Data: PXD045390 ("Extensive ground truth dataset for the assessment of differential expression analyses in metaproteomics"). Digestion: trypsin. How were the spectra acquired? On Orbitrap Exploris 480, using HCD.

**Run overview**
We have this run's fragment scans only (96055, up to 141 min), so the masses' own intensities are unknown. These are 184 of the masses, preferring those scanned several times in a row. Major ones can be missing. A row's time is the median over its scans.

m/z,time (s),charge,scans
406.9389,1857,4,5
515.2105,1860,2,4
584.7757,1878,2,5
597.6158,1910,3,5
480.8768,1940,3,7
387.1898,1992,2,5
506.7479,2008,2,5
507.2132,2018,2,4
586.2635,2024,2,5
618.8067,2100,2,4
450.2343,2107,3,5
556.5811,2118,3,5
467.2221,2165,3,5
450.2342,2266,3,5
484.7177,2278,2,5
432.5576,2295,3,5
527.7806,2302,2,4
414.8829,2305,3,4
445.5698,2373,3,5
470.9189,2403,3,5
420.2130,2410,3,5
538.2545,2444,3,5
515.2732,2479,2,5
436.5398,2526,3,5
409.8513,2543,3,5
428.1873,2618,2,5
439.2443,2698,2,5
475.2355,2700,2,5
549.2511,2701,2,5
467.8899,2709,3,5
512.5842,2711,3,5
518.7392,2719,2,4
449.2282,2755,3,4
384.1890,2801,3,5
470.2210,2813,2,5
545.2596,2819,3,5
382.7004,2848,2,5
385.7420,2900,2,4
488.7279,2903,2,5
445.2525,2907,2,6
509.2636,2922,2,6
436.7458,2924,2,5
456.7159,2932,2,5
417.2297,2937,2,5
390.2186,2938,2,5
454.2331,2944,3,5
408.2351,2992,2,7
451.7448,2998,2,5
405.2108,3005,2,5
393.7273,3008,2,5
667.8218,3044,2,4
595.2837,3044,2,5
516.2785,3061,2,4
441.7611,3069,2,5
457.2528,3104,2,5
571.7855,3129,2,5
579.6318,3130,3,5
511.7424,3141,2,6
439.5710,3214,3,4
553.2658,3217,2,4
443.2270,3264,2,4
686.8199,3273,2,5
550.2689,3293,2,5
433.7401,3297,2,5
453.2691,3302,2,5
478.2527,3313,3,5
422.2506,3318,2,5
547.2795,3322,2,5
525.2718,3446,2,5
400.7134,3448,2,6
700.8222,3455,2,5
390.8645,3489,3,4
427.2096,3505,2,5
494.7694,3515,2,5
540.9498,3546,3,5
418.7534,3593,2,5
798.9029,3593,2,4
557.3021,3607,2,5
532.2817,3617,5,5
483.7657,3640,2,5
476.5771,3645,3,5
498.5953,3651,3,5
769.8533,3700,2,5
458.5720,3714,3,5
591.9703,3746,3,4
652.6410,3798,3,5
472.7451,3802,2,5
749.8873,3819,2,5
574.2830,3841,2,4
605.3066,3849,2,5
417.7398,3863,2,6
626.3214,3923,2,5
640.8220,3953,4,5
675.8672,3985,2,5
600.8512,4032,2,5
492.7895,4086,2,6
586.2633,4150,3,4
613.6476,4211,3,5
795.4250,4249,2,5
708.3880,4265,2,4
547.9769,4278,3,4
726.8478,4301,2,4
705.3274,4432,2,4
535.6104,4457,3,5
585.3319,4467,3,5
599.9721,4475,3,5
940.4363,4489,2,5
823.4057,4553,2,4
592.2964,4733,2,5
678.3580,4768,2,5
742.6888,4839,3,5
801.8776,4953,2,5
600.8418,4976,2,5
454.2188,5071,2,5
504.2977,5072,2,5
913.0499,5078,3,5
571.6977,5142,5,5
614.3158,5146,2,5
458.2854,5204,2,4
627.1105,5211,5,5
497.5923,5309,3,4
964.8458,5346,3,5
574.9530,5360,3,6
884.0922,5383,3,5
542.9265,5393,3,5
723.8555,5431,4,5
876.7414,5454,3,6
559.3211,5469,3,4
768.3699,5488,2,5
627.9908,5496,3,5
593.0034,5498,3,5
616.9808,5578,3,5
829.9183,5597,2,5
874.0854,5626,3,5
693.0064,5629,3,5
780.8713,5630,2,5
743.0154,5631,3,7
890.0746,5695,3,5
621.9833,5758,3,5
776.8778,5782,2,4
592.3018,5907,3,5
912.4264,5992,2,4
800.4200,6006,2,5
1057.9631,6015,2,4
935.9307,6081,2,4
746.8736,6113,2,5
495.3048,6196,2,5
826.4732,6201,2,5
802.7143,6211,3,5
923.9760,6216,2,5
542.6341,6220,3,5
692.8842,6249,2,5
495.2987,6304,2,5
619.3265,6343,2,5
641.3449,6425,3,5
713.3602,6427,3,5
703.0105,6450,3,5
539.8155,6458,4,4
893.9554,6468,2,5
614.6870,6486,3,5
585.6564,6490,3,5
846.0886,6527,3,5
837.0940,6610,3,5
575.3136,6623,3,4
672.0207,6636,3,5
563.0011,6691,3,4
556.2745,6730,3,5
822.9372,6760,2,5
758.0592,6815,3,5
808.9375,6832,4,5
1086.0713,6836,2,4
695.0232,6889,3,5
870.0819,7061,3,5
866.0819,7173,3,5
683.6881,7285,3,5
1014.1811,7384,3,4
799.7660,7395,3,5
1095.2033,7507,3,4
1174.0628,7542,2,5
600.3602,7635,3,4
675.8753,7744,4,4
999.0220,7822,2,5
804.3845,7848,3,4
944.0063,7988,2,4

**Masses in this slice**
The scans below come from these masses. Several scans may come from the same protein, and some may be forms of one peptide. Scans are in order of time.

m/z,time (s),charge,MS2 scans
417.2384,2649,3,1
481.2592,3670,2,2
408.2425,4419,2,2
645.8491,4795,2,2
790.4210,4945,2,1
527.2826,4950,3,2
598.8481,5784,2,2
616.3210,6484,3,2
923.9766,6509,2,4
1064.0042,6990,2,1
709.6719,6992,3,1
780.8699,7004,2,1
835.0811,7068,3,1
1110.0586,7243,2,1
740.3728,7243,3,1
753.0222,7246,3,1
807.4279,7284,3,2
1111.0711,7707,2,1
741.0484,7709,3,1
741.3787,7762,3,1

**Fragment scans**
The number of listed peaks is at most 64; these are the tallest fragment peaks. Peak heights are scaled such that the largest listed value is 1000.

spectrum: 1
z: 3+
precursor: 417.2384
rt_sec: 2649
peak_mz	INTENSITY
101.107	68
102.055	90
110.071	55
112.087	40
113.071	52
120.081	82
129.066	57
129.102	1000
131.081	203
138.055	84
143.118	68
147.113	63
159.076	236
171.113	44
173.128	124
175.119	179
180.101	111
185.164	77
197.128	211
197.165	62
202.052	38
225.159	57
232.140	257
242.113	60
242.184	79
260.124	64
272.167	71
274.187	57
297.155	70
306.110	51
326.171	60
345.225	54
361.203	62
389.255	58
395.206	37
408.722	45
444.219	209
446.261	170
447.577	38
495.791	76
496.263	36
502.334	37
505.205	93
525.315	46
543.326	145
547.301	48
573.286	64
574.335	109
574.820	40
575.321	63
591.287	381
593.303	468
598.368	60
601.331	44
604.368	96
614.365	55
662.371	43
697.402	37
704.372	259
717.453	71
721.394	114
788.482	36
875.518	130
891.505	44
Assigned peaks:
* 593.303 = y5
* 704.372 = y6-NH3
* 232.140 = y2
* 159.076 = b2
* 131.081 = a2
* 175.119 = y1
* 446.261 = y8(2+)
* 721.394 = y6
* 495.791 = y9(2+)
* 297.155 = y5(2+)
* 101.107 = imm. K
* 260.124 = b3
* 361.203 = y6(2+)
* 242.113 = b3-H2O
* 891.505 = y8
* 574.820 = y11(2+)
* 112.087 = imm. R-NH3
* 395.206 = y3
Ranking:
1) TGTVGIKPTYGR (confidence 90%)
Source protein: Glutamyl-tRNA(Gln) amidotransferase subunit A (gatA, Q1MHJ5, Rhizobium johnstonii)

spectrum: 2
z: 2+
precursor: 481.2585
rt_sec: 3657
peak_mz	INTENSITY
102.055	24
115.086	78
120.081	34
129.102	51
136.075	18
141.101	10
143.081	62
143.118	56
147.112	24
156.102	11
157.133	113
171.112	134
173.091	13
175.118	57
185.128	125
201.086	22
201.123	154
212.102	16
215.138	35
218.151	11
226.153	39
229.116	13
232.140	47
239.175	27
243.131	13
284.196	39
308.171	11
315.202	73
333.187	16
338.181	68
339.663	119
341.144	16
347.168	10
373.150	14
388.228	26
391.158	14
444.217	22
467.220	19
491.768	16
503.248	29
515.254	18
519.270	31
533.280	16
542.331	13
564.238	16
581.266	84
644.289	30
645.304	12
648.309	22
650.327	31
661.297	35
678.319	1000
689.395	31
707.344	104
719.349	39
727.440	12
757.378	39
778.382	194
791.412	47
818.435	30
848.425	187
Assigned peaks:
* 678.319 = y5
* 848.425 = y7
* 171.112 = b2
* 339.663 = y5(2+)
* 581.266 = y4
* 338.181 = y2
* 175.118 = y1
* 143.118 = a2
* 284.196 = b3
* 661.297 = y5-NH3
* 102.055 = imm. E
* 467.220 = y3
* 136.075 = imm. Y
* 212.102 = PN internal
* 341.144 = PNE internal
* 564.238 = y4-NH3
Ranking:
1) IGIPNEYR (confidence 99%)
Source protein: Glutamyl-tRNA(Gln) amidotransferase subunit A (gatA, Q1MHJ5, Rhizobium johnstonii)
Likely co-fragmented peptide: DIDDPKLEAPDGR (3+), giving b2 229.116, y2 232.140, y3 347.168, y4 444.217, y5 515.254, y7 757.378

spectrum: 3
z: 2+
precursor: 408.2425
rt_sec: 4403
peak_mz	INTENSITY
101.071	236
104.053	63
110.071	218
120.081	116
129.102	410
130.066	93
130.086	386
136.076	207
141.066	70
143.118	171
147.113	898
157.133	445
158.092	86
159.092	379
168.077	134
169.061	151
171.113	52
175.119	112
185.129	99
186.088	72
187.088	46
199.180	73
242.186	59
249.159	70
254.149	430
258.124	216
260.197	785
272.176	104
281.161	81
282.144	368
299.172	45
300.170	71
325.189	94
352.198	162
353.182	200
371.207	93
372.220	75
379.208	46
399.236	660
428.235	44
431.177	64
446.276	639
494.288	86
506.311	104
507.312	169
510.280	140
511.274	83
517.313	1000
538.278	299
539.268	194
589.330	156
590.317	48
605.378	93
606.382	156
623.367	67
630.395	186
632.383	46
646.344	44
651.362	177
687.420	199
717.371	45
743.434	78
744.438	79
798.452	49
Assigned peaks:
* 517.313 = y4
* 147.113 = y1
* 260.197 = y2
* 399.236 = parent-H2O(2+)
* 446.276 = y3
* 157.133 = IA-CO internal
* 129.102 = y1-H2O
* 130.086 = y1-NH3
* 159.092 = imm. W
* 282.144 = b3-NH3
* 538.278 = b5-H2O
* 101.071 = a1
* 258.124 = AW internal
* 353.182 = b4-NH3
* 687.420 = y6
* 630.395 = y5
* 651.362 = b6-H2O
* 143.118 = GI-CO internal
* 352.198 = b4-H2O
* 169.061 = b2-NH3
* 168.077 = b2-H2O
* 272.176 = WL-CO internal
* 185.129 = IA internal
* 371.207 = IAW internal
* 158.092 = a2
* 281.161 = b3-H2O
* 186.088 = b2
* 300.170 = WL internal
* 242.186 = y2-H2O
* 171.113 = GI internal
* 299.172 = b3
Ranking:
1) QGIAWLK (confidence 99%)
Source protein: Glutamyl-tRNA(Gln) amidotransferase subunit A (gatA, Q1MHJ5, Rhizobium johnstonii)

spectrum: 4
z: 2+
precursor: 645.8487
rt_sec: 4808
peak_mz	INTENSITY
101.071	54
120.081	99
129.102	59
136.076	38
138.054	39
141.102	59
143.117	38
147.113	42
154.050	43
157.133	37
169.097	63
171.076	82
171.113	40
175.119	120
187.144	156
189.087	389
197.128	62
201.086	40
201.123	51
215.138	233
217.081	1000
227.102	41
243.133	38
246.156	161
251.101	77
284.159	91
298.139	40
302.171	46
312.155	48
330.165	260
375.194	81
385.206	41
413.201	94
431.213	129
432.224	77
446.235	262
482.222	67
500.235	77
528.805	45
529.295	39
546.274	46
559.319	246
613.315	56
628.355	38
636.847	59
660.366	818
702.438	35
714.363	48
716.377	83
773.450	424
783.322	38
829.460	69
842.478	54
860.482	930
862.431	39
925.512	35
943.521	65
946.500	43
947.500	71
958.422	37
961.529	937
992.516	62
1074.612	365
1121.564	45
Assigned peaks:
* 217.081 = b2
* 961.529 = y9
* 860.482 = y8
* 660.366 = y6
* 773.450 = y7
* 189.087 = a2
* 1074.612 = y10
* 446.235 = y4
* 330.165 = b3
* 559.319 = y5
* 215.138 = LT internal
* 246.156 = y2
* 187.144 = LT-CO internal
* 431.213 = b4
* 175.119 = y1
* 413.201 = b4-H2O
* 375.194 = y3
* 500.235 = b5-H2O
* 943.521 = y9-H2O
* 197.128 = LT-H2O internal
* 636.847 = parent-H2O(2+)
* 613.315 = b6-H2O
* 842.478 = y8-H2O
* 201.123 = SL internal
* 312.155 = b3-H2O
* 714.363 = b7-H2O
* 302.171 = a3
* 528.805 = y10-H2O(2+)
* 385.206 = IAEA internal
* 201.086 = AE internal
* 529.295 = y10-NH3(2+)
* 243.133 = EL internal
Ranking:
1) SELTSLTIAEAR (confidence 99%)
Source protein: Glutamyl-tRNA(Gln) amidotransferase subunit A (gatA, Q1MHJ5, Rhizobium johnstonii)

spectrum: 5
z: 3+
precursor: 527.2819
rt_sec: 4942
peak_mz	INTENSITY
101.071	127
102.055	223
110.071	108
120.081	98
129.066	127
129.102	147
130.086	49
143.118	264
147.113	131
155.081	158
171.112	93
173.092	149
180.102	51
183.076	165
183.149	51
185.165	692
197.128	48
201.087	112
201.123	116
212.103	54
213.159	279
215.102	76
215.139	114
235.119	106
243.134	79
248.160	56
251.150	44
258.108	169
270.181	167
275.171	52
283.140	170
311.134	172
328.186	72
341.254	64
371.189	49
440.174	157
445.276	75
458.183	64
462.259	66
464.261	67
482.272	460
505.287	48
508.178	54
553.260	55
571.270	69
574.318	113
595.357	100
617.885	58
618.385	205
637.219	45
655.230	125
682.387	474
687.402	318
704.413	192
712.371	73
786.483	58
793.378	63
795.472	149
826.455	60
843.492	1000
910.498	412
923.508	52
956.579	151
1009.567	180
Assigned peaks:
* 682.387 = y6
* 482.272 = y4
* 910.498 = y8
* 102.055 = a1
* 1009.567 = y9
* 311.134 = b4-H2O
* 258.108 = b3
* 183.076 = b2-H2O
* 440.174 = b5-H2O
* 173.092 = a2
* 795.472 = y7
* 129.102 = y1-H2O
* 147.113 = y1
* 201.087 = b2
* 110.071 = imm. H
* 595.357 = y5
* 328.186 = IVD internal
* 571.270 = b6
* 464.261 = y4-H2O
* 458.183 = b5
* 248.160 = y2
* 553.260 = b6-H2O
* 130.086 = y1-NH3
* 371.189 = GAEI internal
* 505.287 = y9(2+)
Ranking:
1) EAGAEIVDISLPHTK (confidence 99%)
Source protein: Glutamyl-tRNA(Gln) amidotransferase subunit A (gatA, Q1MHJ5, Rhizobium johnstonii)

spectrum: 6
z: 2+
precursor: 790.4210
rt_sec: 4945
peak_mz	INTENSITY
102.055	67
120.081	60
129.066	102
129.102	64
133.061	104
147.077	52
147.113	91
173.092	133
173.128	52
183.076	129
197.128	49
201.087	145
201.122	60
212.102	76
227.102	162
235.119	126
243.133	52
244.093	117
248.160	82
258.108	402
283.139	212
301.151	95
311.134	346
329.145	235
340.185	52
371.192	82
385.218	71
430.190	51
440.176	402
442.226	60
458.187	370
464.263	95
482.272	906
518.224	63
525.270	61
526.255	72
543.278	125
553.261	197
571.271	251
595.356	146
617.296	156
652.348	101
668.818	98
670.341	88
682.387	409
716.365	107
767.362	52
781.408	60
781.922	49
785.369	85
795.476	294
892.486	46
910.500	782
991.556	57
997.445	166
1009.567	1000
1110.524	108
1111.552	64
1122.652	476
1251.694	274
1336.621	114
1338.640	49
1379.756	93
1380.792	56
Same neutral mass as scan 5, at another charge and at about the same time. Recurring here: that scan's y1, y2, y4, y5, y6, y7, y8 and y9.
Assigned peaks:
* 1009.567 = y9
* 482.272 = y4
* 910.500 = y8
* 1122.652 = y10
* 682.387 = y6
* 258.108 = b3
* 440.176 = b5-H2O
* 458.187 = b5
* 311.134 = b4-H2O
* 795.476 = y7
* 1251.694 = y11
* 571.271 = b6
* 329.145 = b4
* 553.261 = b6-H2O
* 595.356 = y5
* 201.087 = b2
* 173.092 = a2
* 183.076 = b2-H2O
* 235.119 = PH internal
* 543.278 = a6
* 129.066 = AG internal
* 464.263 = y4-H2O
* 301.151 = a4
* 1379.756 = y13
* 147.113 = y1
* 670.341 = b7
* 785.369 = b8
* 371.192 = GAEI internal
* 248.160 = y2
* 385.218 = y3
* 102.055 = a1
* 129.102 = y1-H2O
* 201.122 = IS internal
* 781.408 = parent-H2O(2+)
* 991.556 = y9-H2O
* 767.362 = b8-H2O
* 243.133 = EI internal
* 173.128 = IS-CO internal
* 430.190 = a5
* 892.486 = y8-H2O
Ranking:
1) EAGAEIVDISLPHTK (confidence 99%)
Source protein: Glutamyl-tRNA(Gln) amidotransferase subunit A (gatA, Q1MHJ5, Rhizobium johnstonii)

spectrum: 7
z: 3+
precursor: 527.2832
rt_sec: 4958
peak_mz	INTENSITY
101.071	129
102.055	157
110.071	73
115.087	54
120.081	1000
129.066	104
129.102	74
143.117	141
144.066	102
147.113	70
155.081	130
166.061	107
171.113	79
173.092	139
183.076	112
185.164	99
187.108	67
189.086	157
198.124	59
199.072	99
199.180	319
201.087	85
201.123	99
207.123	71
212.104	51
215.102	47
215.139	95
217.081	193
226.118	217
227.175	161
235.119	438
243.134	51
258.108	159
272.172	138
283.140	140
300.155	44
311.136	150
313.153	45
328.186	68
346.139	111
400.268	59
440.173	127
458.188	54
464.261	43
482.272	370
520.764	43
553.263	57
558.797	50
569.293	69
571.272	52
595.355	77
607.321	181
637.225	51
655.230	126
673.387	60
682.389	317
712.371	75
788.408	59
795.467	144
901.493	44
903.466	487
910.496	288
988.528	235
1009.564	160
The same neutral mass as scan 6, in a different charge state and at about the same time. Shared peaks include scan 6's b6, y1, y4, y5, y6, y7, y8 and y9.
Assigned peaks:
* 482.272 = y4
* 682.389 = y6
* 910.496 = y8
* 1009.564 = y9
* 258.108 = b3
* 102.055 = a1
* 311.136 = b4-H2O
* 795.467 = y7
* 173.092 = a2
* 440.173 = b5-H2O
* 183.076 = b2-H2O
* 201.087 = b2
* 595.355 = y5
* 129.102 = y1-H2O
* 110.071 = imm. H
* 147.113 = y1
* 328.186 = IVD internal
* 553.263 = b6-H2O
* 458.188 = b5
* 571.272 = b6
* 464.261 = y4-H2O
Ranking:
1) EAGAEIVDISLPHTK (confidence 99%)
Source protein: Glutamyl-tRNA(Gln) amidotransferase subunit A (gatA, Q1MHJ5, Rhizobium johnstonii)
Likely co-fragmented peptide: DTFPQSLDC(cam)LKPR (3+), giving b2 217.081, y2 272.172, y3 400.268, y6 788.408, y7 901.493, y8 988.528

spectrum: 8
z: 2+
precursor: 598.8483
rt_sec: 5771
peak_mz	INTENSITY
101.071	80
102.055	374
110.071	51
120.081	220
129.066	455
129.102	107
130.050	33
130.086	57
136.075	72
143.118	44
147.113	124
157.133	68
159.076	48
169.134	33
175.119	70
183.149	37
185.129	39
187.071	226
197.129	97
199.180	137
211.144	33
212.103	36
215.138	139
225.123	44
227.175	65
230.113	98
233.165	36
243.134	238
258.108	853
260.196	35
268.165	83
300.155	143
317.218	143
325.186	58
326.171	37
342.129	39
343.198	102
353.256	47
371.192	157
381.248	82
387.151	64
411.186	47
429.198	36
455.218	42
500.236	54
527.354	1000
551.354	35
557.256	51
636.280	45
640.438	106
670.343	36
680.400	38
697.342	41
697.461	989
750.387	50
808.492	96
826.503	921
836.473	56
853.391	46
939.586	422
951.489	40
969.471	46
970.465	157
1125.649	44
Assigned peaks:
* 527.354 = y5
* 697.461 = y7
* 826.503 = y8
* 258.108 = b3
* 129.066 = b2
* 939.586 = y9
* 102.055 = imm. E
* 243.134 = EL internal
* 187.071 = GE internal
* 371.192 = b4
* 317.218 = y3
* 300.155 = GEL internal
* 215.138 = EL-CO internal
* 147.113 = y1
* 129.102 = y1-H2O
* 640.438 = y6
* 343.198 = a4
* 230.113 = a3
* 808.492 = y8-H2O
* 268.165 = GIP internal
* 381.248 = GIPL internal
* 101.071 = a2
* 130.086 = y1-NH3
* 500.236 = b5
* 557.256 = b6
* 159.076 = GE-CO internal
* 1125.649 = y11
* 225.123 = EL-H2O internal
* 183.149 = IP-CO internal
* 670.343 = b7
* 429.198 = GELE internal
* 260.196 = y2
* 211.144 = IP internal
Ranking:
1) AGELEGIPLGIK (confidence 99%)
Source protein: Glutamyl-tRNA(Gln) amidotransferase subunit A (gatA, Q1MHJ5, Rhizobium johnstonii)

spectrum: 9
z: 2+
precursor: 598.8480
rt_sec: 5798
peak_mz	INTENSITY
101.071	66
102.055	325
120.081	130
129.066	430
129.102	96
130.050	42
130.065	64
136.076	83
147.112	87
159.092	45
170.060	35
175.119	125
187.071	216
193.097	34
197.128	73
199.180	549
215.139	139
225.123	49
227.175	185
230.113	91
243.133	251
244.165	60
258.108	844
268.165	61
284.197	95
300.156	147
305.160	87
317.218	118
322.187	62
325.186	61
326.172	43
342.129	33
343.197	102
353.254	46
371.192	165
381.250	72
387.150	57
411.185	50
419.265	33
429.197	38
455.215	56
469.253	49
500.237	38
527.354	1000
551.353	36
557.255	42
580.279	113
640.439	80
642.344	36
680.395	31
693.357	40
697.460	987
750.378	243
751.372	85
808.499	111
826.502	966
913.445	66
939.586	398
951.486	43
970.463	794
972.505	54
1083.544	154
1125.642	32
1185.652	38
The same precursor as scan 8 and at about the same time. Shared peaks include scan 8's y1, y3, y5, y6, y7, y8, y9 and y11.
Assigned peaks:
* 527.354 = y5
* 697.460 = y7
* 826.502 = y8
* 258.108 = b3
* 129.066 = b2
* 939.586 = y9
* 102.055 = imm. E
* 243.133 = EL internal
* 187.071 = GE internal
* 371.192 = b4
* 300.156 = GEL internal
* 215.139 = EL-CO internal
* 317.218 = y3
* 808.499 = y8-H2O
* 343.197 = a4
* 129.102 = y1-H2O
* 230.113 = a3
* 147.112 = y1
* 640.439 = y6
* 381.250 = GIPL internal
* 101.071 = a2
* 268.165 = GIP internal
* 225.123 = EL-H2O internal
* 557.255 = b6
* 500.237 = b5
* 429.197 = GELE internal
* 1125.642 = y11
Ranking:
1) AGELEGIPLGIK (confidence 99%)
Source protein: Glutamyl-tRNA(Gln) amidotransferase subunit A (gatA, Q1MHJ5, Rhizobium johnstonii)
Likely co-fragmented peptide: ILGYGLEEFR (2+), giving y1 175.119, b2 227.175, b3 284.197, y2 322.187, y5 693.357, y6 750.378, y7 913.445, y8 970.463, y9 1083.544

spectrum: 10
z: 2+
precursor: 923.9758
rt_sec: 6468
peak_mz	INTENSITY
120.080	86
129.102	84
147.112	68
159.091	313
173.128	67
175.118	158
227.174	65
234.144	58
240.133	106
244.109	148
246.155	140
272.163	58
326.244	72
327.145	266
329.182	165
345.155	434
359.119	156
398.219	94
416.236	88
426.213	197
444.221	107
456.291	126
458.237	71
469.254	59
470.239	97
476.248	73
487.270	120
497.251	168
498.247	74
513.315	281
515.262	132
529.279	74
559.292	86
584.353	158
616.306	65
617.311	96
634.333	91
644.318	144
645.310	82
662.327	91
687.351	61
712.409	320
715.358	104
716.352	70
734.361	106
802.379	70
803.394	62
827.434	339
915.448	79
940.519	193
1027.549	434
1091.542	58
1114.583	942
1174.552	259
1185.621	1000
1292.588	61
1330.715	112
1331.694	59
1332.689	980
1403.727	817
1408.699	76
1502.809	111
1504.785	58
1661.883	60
Assigned peaks:
* 1185.621 = y12
* 1332.689 = y13
* 1114.583 = y11
* 1403.727 = y14
* 345.155 = b3
* 1027.549 = y10
* 827.434 = y8
* 712.409 = y7
* 159.091 = imm. W
* 513.315 = y5
* 327.145 = b3-H2O
* 426.213 = b4-H2O
* 940.519 = y9
* 497.251 = b5-H2O
* 329.182 = GTVA internal
* 175.118 = y1
* 584.353 = y6
* 244.109 = b2
* 644.318 = b6-H2O
* 246.155 = y2
* 515.262 = b5
* 456.291 = y4
* 1502.809 = y15
* 444.221 = b4
* 715.358 = b7-H2O
* 634.333 = a6
* 662.327 = b6
* 120.080 = imm. F
* 802.379 = b8-H2O
Ranking:
1) WGTVAFASSLDQAGPIAR (confidence 98%)
Source protein: Glutamyl-tRNA(Gln) amidotransferase subunit A (gatA, Q1MHJ5, Rhizobium johnstonii)

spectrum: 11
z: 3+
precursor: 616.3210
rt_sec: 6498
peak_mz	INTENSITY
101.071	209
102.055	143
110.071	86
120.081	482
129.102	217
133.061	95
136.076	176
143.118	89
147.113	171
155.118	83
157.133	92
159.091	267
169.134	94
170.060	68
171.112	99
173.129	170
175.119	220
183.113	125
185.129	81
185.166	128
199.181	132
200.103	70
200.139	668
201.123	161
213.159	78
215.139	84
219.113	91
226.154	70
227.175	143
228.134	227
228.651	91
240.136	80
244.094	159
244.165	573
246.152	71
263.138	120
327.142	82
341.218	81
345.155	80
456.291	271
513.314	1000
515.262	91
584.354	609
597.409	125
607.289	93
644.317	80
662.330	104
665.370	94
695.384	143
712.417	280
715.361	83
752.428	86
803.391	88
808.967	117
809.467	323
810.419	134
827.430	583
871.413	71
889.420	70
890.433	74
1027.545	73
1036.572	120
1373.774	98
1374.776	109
Same neutral mass as scan 10, in a different charge state and at about the same time. Recurring here: scan 10's y1, y2, y4, y5, y6, y7, y8 and y10.
Assigned peaks:
* 513.314 = y5
* 584.354 = y6
* 827.430 = y8
* 120.081 = imm. F
* 712.417 = y7
* 456.291 = y4
* 159.091 = imm. W
* 175.119 = y1
* 101.071 = imm. Q
* 173.129 = TV-CO internal
* 201.123 = TV internal
* 244.094 = DQ internal
* 695.384 = y7-NH3
* 810.419 = y8-NH3
* 183.113 = TV-H2O internal
* 662.330 = b6
* 171.112 = VA internal
* 157.133 = IA-CO internal
* 219.113 = AF internal
* 515.262 = b5
* 228.651 = y4(2+)
* 143.118 = VA-CO internal
* 715.361 = b7-H2O
* 327.142 = b3-H2O
* 185.129 = IA internal
* 345.155 = b3
* 644.317 = b6-H2O
* 1027.545 = y10
* 246.152 = y2
* 889.420 = b9-H2O
* 200.103 = QA internal
Ranking:
1) WGTVAFASSLDQAGPIAR (confidence 99%)
Source protein: Glutamyl-tRNA(Gln) amidotransferase subunit A (gatA, Q1MHJ5, Rhizobium johnstonii)

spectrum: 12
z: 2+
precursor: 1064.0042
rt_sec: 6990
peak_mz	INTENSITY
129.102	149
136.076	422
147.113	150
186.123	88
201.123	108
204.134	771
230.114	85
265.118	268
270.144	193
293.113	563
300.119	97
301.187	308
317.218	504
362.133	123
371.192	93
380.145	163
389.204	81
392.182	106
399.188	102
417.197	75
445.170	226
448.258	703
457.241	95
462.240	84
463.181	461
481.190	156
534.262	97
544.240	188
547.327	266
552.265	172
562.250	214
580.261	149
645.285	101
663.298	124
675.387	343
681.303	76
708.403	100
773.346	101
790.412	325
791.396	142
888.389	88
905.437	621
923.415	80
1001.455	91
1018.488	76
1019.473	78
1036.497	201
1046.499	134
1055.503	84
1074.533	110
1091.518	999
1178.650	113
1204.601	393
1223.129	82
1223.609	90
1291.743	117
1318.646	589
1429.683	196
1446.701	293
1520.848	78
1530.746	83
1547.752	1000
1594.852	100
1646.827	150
Assigned peaks:
* 1547.752 = y14
* 1091.518 = y10
* 204.134 = y2
* 448.258 = y4
* 905.437 = y9
* 1318.646 = y12
* 293.113 = b2
* 317.218 = y3
* 463.181 = b4-H2O
* 136.076 = imm. Y
* 1204.601 = y11
* 675.387 = y7
* 790.412 = y8
* 1446.701 = y13
* 265.118 = a2
* 547.327 = y5
* 562.250 = b5-H2O
* 1036.497 = b9
* 1429.683 = y13-NH3
* 552.265 = a5
* 380.145 = b3
* 481.190 = b4
* 147.113 = y1
* 1646.827 = y15
* 580.261 = b5
* 129.102 = y1-H2O
* 663.298 = b6-H2O
* 362.133 = b3-H2O
* 201.123 = TV internal
* 457.241 = TQNL internal
* 186.123 = y2-H2O
* 230.114 = TQ internal
* 389.204 = STVT internal
* 923.415 = b8
* 1019.473 = b9-NH3
* 1018.488 = b9-H2O
* 681.303 = b6
* 417.197 = ESTV internal
Ranking:
1) YESTVTQNLWDDGAVMLGK (confidence 99%)
Source protein: Glutamyl-tRNA(Gln) amidotransferase subunit A (gatA, Q1MHJ5, Rhizobium johnstonii)

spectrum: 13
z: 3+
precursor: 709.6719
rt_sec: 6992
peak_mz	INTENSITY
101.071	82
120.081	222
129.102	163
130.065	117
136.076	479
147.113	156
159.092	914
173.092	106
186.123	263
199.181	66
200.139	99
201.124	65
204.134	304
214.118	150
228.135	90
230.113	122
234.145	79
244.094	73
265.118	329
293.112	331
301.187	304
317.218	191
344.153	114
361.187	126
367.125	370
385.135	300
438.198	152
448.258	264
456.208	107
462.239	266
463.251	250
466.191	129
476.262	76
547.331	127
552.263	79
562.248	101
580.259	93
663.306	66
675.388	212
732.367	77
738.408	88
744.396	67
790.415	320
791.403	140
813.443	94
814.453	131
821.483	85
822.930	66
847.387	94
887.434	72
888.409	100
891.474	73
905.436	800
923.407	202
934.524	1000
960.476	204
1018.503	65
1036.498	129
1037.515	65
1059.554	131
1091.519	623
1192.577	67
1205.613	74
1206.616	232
The same neutral mass as scan 12, at another charge and at about the same time. The peaks in common include scan 12's y2, y3, y4, y5, y7, y8, y9 and y10.
Assigned peaks:
* 159.092 = imm. W
* 905.436 = y9
* 1091.519 = y10
* 136.076 = imm. Y
* 293.112 = b2
* 265.118 = a2
* 790.415 = y8
* 204.134 = y2
* 448.258 = y4
* 186.123 = y2-H2O
* 675.388 = y7
* 923.407 = b8
* 317.218 = y3
* 129.102 = y1-H2O
* 147.113 = y1
* 1036.498 = b9
* 547.331 = y5
* 230.113 = TQ internal
* 562.248 = b5-H2O
* 888.409 = y9-NH3
* 200.139 = NL-CO internal
* 580.259 = b5
* 228.135 = NL internal
* 101.071 = imm. Q
* 552.263 = a5
* 244.094 = DGA internal
* 887.434 = y9-H2O
* 663.306 = b6-H2O
* 201.124 = TV internal
Ranking:
1) YESTVTQNLWDDGAVMLGK (confidence 99%)
Source protein: Glutamyl-tRNA(Gln) amidotransferase subunit A (gatA, Q1MHJ5, Rhizobium johnstonii)
Likely co-fragmented peptide: NVFVLDGGLDGWK (2+), giving b2 214.118, b3 361.187, y7 732.367, y9 960.476, y11 1206.616

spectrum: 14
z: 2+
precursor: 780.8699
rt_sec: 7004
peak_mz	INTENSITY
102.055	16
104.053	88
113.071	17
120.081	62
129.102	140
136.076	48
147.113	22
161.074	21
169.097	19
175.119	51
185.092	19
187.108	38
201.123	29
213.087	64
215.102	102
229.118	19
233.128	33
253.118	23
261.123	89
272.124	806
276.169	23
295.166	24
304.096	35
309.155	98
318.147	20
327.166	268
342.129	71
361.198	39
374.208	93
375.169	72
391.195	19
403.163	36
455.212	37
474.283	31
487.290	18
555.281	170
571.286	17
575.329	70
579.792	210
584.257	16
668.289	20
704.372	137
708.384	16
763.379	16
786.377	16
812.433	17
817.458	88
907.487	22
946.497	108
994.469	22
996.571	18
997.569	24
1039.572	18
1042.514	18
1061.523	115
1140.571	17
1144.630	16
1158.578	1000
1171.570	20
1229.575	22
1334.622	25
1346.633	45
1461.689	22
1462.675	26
Assigned peaks:
* 1158.578 = y9
* 272.124 = b3
* 579.792 = y9(2+)
* 704.372 = y5
* 1061.523 = y8
* 946.497 = y7
* 215.102 = b2
* 104.053 = imm. M
* 817.458 = y6
* 375.169 = a4
* 342.129 = PDE internal
* 575.329 = y4
* 213.087 = PD internal
* 175.119 = y1
* 1346.633 = y11
* 361.198 = y2
* 187.108 = a2
* 455.212 = PDEI internal
* 403.163 = b4
* 304.096 = DGM internal
* 474.283 = y3
* 185.092 = PD-CO internal
* 1140.571 = y9-H2O
* 102.055 = imm. E
* 584.257 = PDEIE internal
Ranking:
1) VDGMPDEIETLWR (confidence 99%)
Source protein: Glutamyl-tRNA(Gln) amidotransferase subunit A (gatA, Q1MHJ5, Rhizobium johnstonii)

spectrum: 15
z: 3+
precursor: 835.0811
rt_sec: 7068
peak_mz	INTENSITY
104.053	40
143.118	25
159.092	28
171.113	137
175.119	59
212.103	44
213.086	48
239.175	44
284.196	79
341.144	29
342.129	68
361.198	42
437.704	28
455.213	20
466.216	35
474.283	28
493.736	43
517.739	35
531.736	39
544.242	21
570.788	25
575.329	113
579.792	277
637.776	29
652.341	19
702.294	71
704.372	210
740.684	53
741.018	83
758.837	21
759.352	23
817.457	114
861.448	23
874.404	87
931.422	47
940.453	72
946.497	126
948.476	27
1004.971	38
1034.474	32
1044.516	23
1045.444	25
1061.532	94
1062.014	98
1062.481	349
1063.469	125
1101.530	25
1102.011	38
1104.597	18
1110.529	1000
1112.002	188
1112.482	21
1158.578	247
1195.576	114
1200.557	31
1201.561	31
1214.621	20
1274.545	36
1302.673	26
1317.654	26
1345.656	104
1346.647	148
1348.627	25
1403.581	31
Against scan 14, the neutral mass is about 942.50 Da heavier. Shared peaks include that scan's y4, y5, y6, y7, y8, y9, y9(2+) and y11. Shifted by that mass: scan 14's b3 to 1214.621 (b11 here), b4 to 1345.656 (b12 here).
Assigned peaks:
* 1110.529 = y18(2+)
* 579.792 = y9(2+)
* 1158.578 = y9
* 704.372 = y5
* 1346.647 = y11
* 171.113 = b2
* 946.497 = y7
* 817.457 = y6
* 1195.576 = y20(2+)
* 575.329 = y4
* 1345.656 = b12
* 1061.532 = y8
* 741.018 = y18(3+) 13C
* 284.196 = b3
* 940.453 = y15(2+)
* 342.129 = PDE internal
* 175.119 = y1
* 740.684 = y18(3+)
* 213.086 = PD internal
* 212.103 = PN internal
* 361.198 = y2
* 104.053 = imm. M
* 1004.971 = y16(2+)
* 1102.011 = y18-NH3(2+)
* 341.144 = PNE internal
* 159.092 = imm. W
* 474.283 = y3
* 1317.654 = a12
* 143.118 = a2
* 570.788 = b10-NH3(2+)
* 455.213 = PDEI internal
* 1214.621 = b11
Ranking:
1) IGIPNEYRVDGMPDEIETLWR (confidence 99%)
Source protein: Glutamyl-tRNA(Gln) amidotransferase subunit A (gatA, Q1MHJ5, Rhizobium johnstonii)

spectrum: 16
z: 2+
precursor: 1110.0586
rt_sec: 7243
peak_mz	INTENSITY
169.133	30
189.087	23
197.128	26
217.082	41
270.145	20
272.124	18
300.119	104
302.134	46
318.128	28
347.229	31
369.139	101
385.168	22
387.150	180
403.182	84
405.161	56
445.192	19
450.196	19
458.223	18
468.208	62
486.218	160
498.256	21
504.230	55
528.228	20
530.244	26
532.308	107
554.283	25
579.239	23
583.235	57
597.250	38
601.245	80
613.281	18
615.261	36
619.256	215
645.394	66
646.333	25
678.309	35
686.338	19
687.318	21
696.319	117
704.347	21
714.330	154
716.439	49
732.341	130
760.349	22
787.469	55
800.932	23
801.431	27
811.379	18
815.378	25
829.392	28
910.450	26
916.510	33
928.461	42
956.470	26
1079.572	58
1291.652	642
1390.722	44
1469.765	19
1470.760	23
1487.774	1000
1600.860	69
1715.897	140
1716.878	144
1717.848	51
Assigned peaks:
* 1487.774 = y14
* 1291.652 = y12
* 619.256 = b6
* 387.150 = b4-H2O
* 486.218 = b5-H2O
* 714.330 = b7-H2O
* 1715.897 = y16
* 732.341 = b7
* 532.308 = y5
* 300.119 = b3-H2O
* 403.182 = TSVD internal
* 601.245 = b6-H2O
* 1600.860 = y15
* 645.394 = y6
* 1079.572 = y10
* 405.161 = b4
* 504.230 = b5
* 787.469 = y8
* 302.134 = SVD internal
* 1390.722 = y13
* 928.461 = b9
* 217.082 = b2
* 916.510 = y9
* 347.229 = y3
* 169.133 = PV-CO internal
* 318.128 = b3
* 829.392 = b8
* 801.431 = y15(2+) 13C
* 910.450 = b9-H2O
* 197.128 = PV internal
* 646.333 = y12(2+)
* 189.087 = a2
* 800.932 = y15(2+)
* 1470.760 = y14-H2O 13C
* 704.347 = a7
* 1469.765 = y14-H2O
* 811.379 = b8-H2O
* 272.124 = EAA internal
Ranking:
1) DTTSVDLPVPDYEAALGQSLK (confidence 50%)
2) DTTSVDLPVPDYEAAIGQSLK (confidence 50%)
Source protein: Glutamyl-tRNA(Gln) amidotransferase subunit A (gatA, Q1MHJ5, Rhizobium johnstonii)

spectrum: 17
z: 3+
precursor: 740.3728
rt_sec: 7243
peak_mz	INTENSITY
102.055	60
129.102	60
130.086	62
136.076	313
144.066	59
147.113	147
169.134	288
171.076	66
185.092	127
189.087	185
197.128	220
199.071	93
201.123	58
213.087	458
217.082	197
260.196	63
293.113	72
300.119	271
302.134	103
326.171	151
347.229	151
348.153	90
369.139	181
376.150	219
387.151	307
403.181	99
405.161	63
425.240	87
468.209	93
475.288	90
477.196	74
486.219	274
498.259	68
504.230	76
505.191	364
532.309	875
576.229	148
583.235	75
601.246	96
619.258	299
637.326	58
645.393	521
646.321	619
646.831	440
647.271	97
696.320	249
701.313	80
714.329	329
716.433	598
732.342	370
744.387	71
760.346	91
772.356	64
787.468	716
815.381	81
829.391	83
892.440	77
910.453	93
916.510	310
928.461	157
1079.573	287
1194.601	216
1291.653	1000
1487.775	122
Assigned peaks:
* 1291.653 = y12
* 532.309 = y5
* 787.468 = y8
* 716.433 = y7
* 645.393 = y6
* 213.087 = PD internal
* 732.342 = b7
* 505.191 = PDYE internal
* 714.329 = b7-H2O
* 136.076 = imm. Y
* 916.510 = y9
* 387.151 = b4-H2O
* 619.258 = b6
* 169.134 = PV-CO internal
* 1079.573 = y10
* 486.219 = b5-H2O
* 300.119 = b3-H2O
* 197.128 = PV internal
* 376.150 = PDY internal
* 1194.601 = y11
* 217.082 = b2
* 189.087 = a2
* 928.461 = b9
* 347.229 = y3
* 326.171 = DLP internal
* 576.229 = PDYEA internal
* 147.113 = y1
* 185.092 = PD-CO internal
* 1487.775 = y14
* 302.134 = SVD internal
* 403.181 = TSVD internal
* 647.271 = PDYEAA internal
* 601.246 = b6-H2O
* 910.453 = b9-H2O
* 199.071 = b2-H2O
* 475.288 = y4
* 425.240 = VDLP internal
* 829.391 = b8
* 701.313 = PVPDYE internal
* 504.230 = b5
* 293.113 = YE internal
* 744.387 = y14(2+)
* 260.196 = y2
* 405.161 = b4
* 130.086 = y1-NH3
* 102.055 = imm. E
* 129.102 = y1-H2O
* 201.123 = SL internal
* 637.326 = y12-H2O(2+)
Ranking:
1) DTTSVDLPVPDYEAALGQSLK (confidence 50%)
2) DTTSVDLPVPDYEAAIGQSLK (confidence 50%)
Source protein: Glutamyl-tRNA(Gln) amidotransferase subunit A (gatA, Q1MHJ5, Rhizobium johnstonii)

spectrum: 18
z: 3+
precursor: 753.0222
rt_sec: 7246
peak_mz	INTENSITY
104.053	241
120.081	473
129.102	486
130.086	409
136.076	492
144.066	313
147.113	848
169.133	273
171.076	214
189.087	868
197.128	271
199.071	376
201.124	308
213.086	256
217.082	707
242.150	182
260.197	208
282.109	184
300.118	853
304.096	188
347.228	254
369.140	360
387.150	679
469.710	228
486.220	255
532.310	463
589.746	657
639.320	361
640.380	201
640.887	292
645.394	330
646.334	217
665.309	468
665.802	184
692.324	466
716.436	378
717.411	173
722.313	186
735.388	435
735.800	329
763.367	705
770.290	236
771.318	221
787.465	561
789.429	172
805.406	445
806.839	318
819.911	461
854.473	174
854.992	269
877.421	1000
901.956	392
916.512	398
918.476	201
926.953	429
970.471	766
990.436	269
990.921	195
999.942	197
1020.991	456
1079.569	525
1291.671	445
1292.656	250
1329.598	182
Assigned peaks: none
Ranking: unknown

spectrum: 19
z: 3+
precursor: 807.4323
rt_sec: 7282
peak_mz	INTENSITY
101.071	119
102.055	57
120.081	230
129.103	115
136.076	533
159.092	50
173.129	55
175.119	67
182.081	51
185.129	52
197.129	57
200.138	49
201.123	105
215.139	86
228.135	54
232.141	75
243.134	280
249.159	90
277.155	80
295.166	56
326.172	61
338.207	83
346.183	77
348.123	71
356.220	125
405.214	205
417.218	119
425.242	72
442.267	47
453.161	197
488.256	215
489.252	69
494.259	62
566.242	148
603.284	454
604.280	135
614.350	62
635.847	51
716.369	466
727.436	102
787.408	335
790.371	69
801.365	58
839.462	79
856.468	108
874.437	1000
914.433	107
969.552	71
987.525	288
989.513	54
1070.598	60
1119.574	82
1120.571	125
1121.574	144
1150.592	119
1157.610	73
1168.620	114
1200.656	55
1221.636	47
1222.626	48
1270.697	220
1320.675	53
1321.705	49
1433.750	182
Assigned peaks:
* 874.437 = y9
* 136.076 = imm. Y
* 716.369 = y7
* 603.284 = y6
* 787.408 = y8
* 987.525 = y10
* 243.134 = EI internal
* 1270.697 = b12
* 488.256 = y5
* 1433.750 = b13
* 356.220 = IEL internal
* 1150.592 = y11
* 417.218 = y4
* 856.468 = b8
* 201.123 = IS internal
* 727.436 = b7
* 249.159 = YI-CO internal
* 215.139 = IT internal
* 338.207 = IEL-H2O internal
* 277.155 = YI internal
* 839.462 = b8-NH3
* 346.183 = y3
* 232.141 = y2
* 425.242 = b4-NH3
* 969.552 = b9
* 175.119 = y1
* 494.259 = y10(2+)
* 614.350 = b6
* 1070.598 = b10
* 102.055 = imm. E
* 197.129 = IT-H2O internal
* 173.129 = IS-CO internal
* 185.129 = AI internal
* 635.847 = b12(2+)
* 200.138 = b2
* 442.267 = b4
* 1221.636 = y12
Ranking:
1) AKEITAIELTEAYISAIDAANGR (confidence 90%)
Source protein: Glutamyl-tRNA(Gln) amidotransferase subunit A (gatA, Q1MHJ5, Rhizobium johnstonii)

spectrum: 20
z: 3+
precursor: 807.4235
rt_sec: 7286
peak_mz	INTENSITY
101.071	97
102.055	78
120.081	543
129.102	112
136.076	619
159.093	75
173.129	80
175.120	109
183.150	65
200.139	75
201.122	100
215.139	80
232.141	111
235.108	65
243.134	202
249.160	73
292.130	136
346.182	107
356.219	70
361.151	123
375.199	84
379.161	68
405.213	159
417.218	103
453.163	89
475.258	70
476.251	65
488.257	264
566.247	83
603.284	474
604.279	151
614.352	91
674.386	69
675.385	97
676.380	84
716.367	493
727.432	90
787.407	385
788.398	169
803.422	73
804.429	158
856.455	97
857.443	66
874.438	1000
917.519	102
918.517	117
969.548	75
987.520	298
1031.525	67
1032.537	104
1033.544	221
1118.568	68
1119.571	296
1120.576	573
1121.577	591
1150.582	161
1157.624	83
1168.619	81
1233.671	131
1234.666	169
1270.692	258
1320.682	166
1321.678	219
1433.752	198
The same precursor as scan 19 and at about the same time. The peaks in common include scan 19's y4, y5, y6, y7, y8, y9, y10 and y11.
Assigned peaks:
* 874.438 = y9
* 136.076 = imm. Y
* 716.367 = y7
* 603.284 = y6
* 787.407 = y8
* 987.520 = y10
* 488.257 = y5
* 1270.692 = b12
* 243.134 = EI internal
* 1433.752 = b13
* 1150.582 = y11
* 232.141 = y2
* 175.120 = y1
* 346.182 = y3
* 417.218 = y4
* 201.122 = IS internal
* 614.352 = b6
* 727.432 = b7
* 173.129 = IS-CO internal
* 215.139 = IT internal
* 102.055 = imm. E
* 200.139 = b2
* 356.219 = IEL internal
* 235.108 = AY internal
Ranking:
1) AKEITAIELTEAYISAIDAANGR (confidence 99%)
Source protein: Glutamyl-tRNA(Gln) amidotransferase subunit A (gatA, Q1MHJ5, Rhizobium johnstonii)

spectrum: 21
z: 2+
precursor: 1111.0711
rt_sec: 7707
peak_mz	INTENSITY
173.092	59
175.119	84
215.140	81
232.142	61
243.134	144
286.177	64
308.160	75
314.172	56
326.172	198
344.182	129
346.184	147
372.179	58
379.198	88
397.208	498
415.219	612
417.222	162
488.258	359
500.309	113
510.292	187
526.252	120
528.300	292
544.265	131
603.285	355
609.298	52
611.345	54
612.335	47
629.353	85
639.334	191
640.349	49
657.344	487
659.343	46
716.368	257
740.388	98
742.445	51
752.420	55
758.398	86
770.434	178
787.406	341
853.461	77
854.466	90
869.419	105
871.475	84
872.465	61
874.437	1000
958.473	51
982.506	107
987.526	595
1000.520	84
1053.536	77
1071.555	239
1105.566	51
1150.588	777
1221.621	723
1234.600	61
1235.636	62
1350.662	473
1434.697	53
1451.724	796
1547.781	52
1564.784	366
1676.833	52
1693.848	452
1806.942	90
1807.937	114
Compared with scan 20, this peptide measures about 199.12 Da lighter. Recurring here: scan 20's y4, y5, y6, y7, y8, y9, y10 and y11. Shifted by that mass: scan 20's b7 to 528.300 (b5 here), b12 to 1071.555 (b10 here).
Assigned peaks:
* 874.437 = y9
* 1451.724 = y14
* 1150.588 = y11
* 1221.621 = y12
* 415.219 = b4
* 987.526 = y10
* 397.208 = b4-H2O
* 657.344 = b6
* 1350.662 = y13
* 1693.848 = y16
* 1564.784 = y15
* 488.258 = y5
* 603.285 = y6
* 787.406 = y8
* 528.300 = b5
* 716.368 = y7
* 1071.555 = b10
* 326.172 = b3-H2O
* 639.334 = b6-H2O
* 510.292 = b5-H2O
* 770.434 = b7
* 417.222 = y4
* 346.184 = y3
* 243.134 = b2
* 344.182 = b3
* 1807.937 = y17 13C
* 500.309 = a5
* 982.506 = b9-H2O
* 1806.942 = y17
* 629.353 = a6
* 1000.520 = b9
* 871.475 = b8
* 175.119 = y1
* 215.140 = a2
* 1053.536 = b10-H2O
* 853.461 = b8-H2O
* 286.177 = ITA internal
* 232.142 = y2
* 173.092 = TA internal
* 314.172 = AIE internal
* 752.420 = b7-H2O
* 1434.697 = y14-NH3
* 1547.781 = y15-NH3
* 1676.833 = y16-NH3
Ranking:
1) EITAIELTEAYISAIDAANGR (confidence 99%)
Source protein: Glutamyl-tRNA(Gln) amidotransferase subunit A (gatA, Q1MHJ5, Rhizobium johnstonii)

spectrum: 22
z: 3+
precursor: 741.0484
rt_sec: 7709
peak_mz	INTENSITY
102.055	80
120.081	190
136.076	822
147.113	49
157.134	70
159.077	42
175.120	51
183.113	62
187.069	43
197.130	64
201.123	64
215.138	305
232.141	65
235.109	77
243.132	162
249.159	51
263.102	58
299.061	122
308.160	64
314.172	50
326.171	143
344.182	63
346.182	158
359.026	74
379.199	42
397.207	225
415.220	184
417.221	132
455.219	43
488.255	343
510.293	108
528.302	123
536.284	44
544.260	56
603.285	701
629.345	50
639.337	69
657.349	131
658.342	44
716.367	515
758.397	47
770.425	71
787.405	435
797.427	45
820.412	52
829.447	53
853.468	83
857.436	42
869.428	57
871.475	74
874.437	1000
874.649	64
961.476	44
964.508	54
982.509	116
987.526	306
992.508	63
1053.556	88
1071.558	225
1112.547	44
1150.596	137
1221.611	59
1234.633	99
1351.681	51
Same neutral mass as scan 21, at another charge and at about the same time. The peaks in common include scan 21's y5, y6, y7, y8, y9, y10, y11 and y12.
Assigned peaks:
* 874.437 = y9
* 136.076 = imm. Y
* 603.285 = y6
* 716.367 = y7
* 787.405 = y8
* 488.255 = y5
* 987.526 = y10
* 215.138 = a2
* 1071.558 = b10
* 397.207 = b4-H2O
* 415.220 = b4
* 243.132 = b2
* 346.182 = y3
* 326.171 = b3-H2O
* 1150.596 = y11
* 417.221 = y4
* 657.349 = b6
* 528.302 = b5
* 982.509 = b9-H2O
* 510.293 = b5-H2O
* 1234.633 = b11
* 1053.556 = b10-H2O
* 853.468 = b8-H2O
* 102.055 = a1
* 235.109 = AY internal
* 871.475 = b8
* 770.425 = b7
* 639.337 = b6-H2O
* 232.141 = y2
* 201.123 = IS internal
* 344.182 = b3
* 183.113 = IS-H2O internal
* 1221.611 = y12
* 175.120 = y1
* 314.172 = AIE internal
* 187.069 = DA internal
* 159.077 = SA internal
Ranking:
1) EITAIELTEAYISAIDAANGR (confidence 99%)
Source protein: Glutamyl-tRNA(Gln) amidotransferase subunit A (gatA, Q1MHJ5, Rhizobium johnstonii)

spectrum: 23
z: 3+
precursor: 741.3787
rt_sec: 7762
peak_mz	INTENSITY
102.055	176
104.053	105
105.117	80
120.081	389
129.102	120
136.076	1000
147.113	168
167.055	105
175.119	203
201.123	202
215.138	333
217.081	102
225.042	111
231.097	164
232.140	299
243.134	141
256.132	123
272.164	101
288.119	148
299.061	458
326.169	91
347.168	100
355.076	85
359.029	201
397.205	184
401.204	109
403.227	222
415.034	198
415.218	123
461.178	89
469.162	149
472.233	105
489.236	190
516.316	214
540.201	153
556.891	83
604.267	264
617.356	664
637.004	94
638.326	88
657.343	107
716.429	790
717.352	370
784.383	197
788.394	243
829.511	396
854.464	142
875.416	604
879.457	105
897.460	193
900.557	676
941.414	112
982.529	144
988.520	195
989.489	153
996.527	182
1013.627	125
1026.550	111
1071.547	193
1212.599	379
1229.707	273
Relative to scan 21, the neutral mass is about 0.99 Da heavier. The peaks in common include scan 21's b2, b4, b6, b10, y1 and y2. Moved by the same mass: scan 21's y3 to 347.168, y5 to 489.236, y6 to 604.267, y7 to 717.352, y8 to 788.394.
Assigned peaks:
* 136.076 = imm. Y
* 875.416 = y9
* 717.352 = y7
* 215.138 = a2
* 232.140 = y2
* 604.267 = y6
* 788.394 = y8
* 175.119 = y1
* 988.520 = y10
* 1071.547 = b10
* 489.236 = y5
* 397.205 = b4-H2O
* 102.055 = a1
* 243.134 = b2
* 415.218 = b4
* 657.343 = b6
* 347.168 = y3
* 326.169 = b3-H2O
Ranking:
1) EITAIELTEAYISAIDAAN(deam)GR (confidence 99%)
Source protein: Glutamyl-tRNA(Gln) amidotransferase subunit A (gatA, Q1MHJ5, Rhizobium johnstonii)

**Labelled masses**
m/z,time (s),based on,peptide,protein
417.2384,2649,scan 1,TGTVGIKPTYGR,gatA
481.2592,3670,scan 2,IGIPNEYR,gatA
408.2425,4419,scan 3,QGIAWLK,gatA
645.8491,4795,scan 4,SELTSLTIAEAR,gatA
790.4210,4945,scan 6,EAGAEIVDISLPHTK,gatA
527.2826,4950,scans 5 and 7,EAGAEIVDISLPHTK,gatA
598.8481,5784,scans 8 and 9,AGELEGIPLGIK,gatA
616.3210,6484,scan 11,WGTVAFASSLDQAGPIAR,gatA
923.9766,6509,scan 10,WGTVAFASSLDQAGPIAR,gatA
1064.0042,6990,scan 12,YESTVTQNLWDDGAVMLGK,gatA
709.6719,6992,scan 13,YESTVTQNLWDDGAVMLGK,gatA
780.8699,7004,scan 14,VDGMPDEIETLWR,gatA
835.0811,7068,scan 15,IGIPNEYRVDGMPDEIETLWR,gatA
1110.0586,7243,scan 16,DTTSVDLPVPDYEAALGQSLK (I or L uncertain),gatA
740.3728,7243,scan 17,DTTSVDLPVPDYEAALGQSLK (I or L uncertain),gatA
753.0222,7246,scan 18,not assigned,-
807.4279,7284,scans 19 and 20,AKEITAIELTEAYISAIDAANGR,gatA
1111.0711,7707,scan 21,EITAIELTEAYISAIDAANGR,gatA
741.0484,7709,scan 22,EITAIELTEAYISAIDAANGR,gatA
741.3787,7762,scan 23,EITAIELTEAYISAIDAAN(deam)GR,gatA

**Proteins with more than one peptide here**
- Scans 1, 2, 3, 4, 5, 6, 7, 8, 9, 10, 11, 12, 13, 14, 15, 16, 17, 19, 20, 21, 22 and 23: 13 peptides of Glutamyl-tRNA(Gln) amidotransferase subunit A (gatA, Q1MHJ5, Rhizobium johnstonii). These scans cover residues 2-13, 18-40, 68-79, 103-121, 191-202, 206-223, 242-262 and 266-308 of its 493 residues.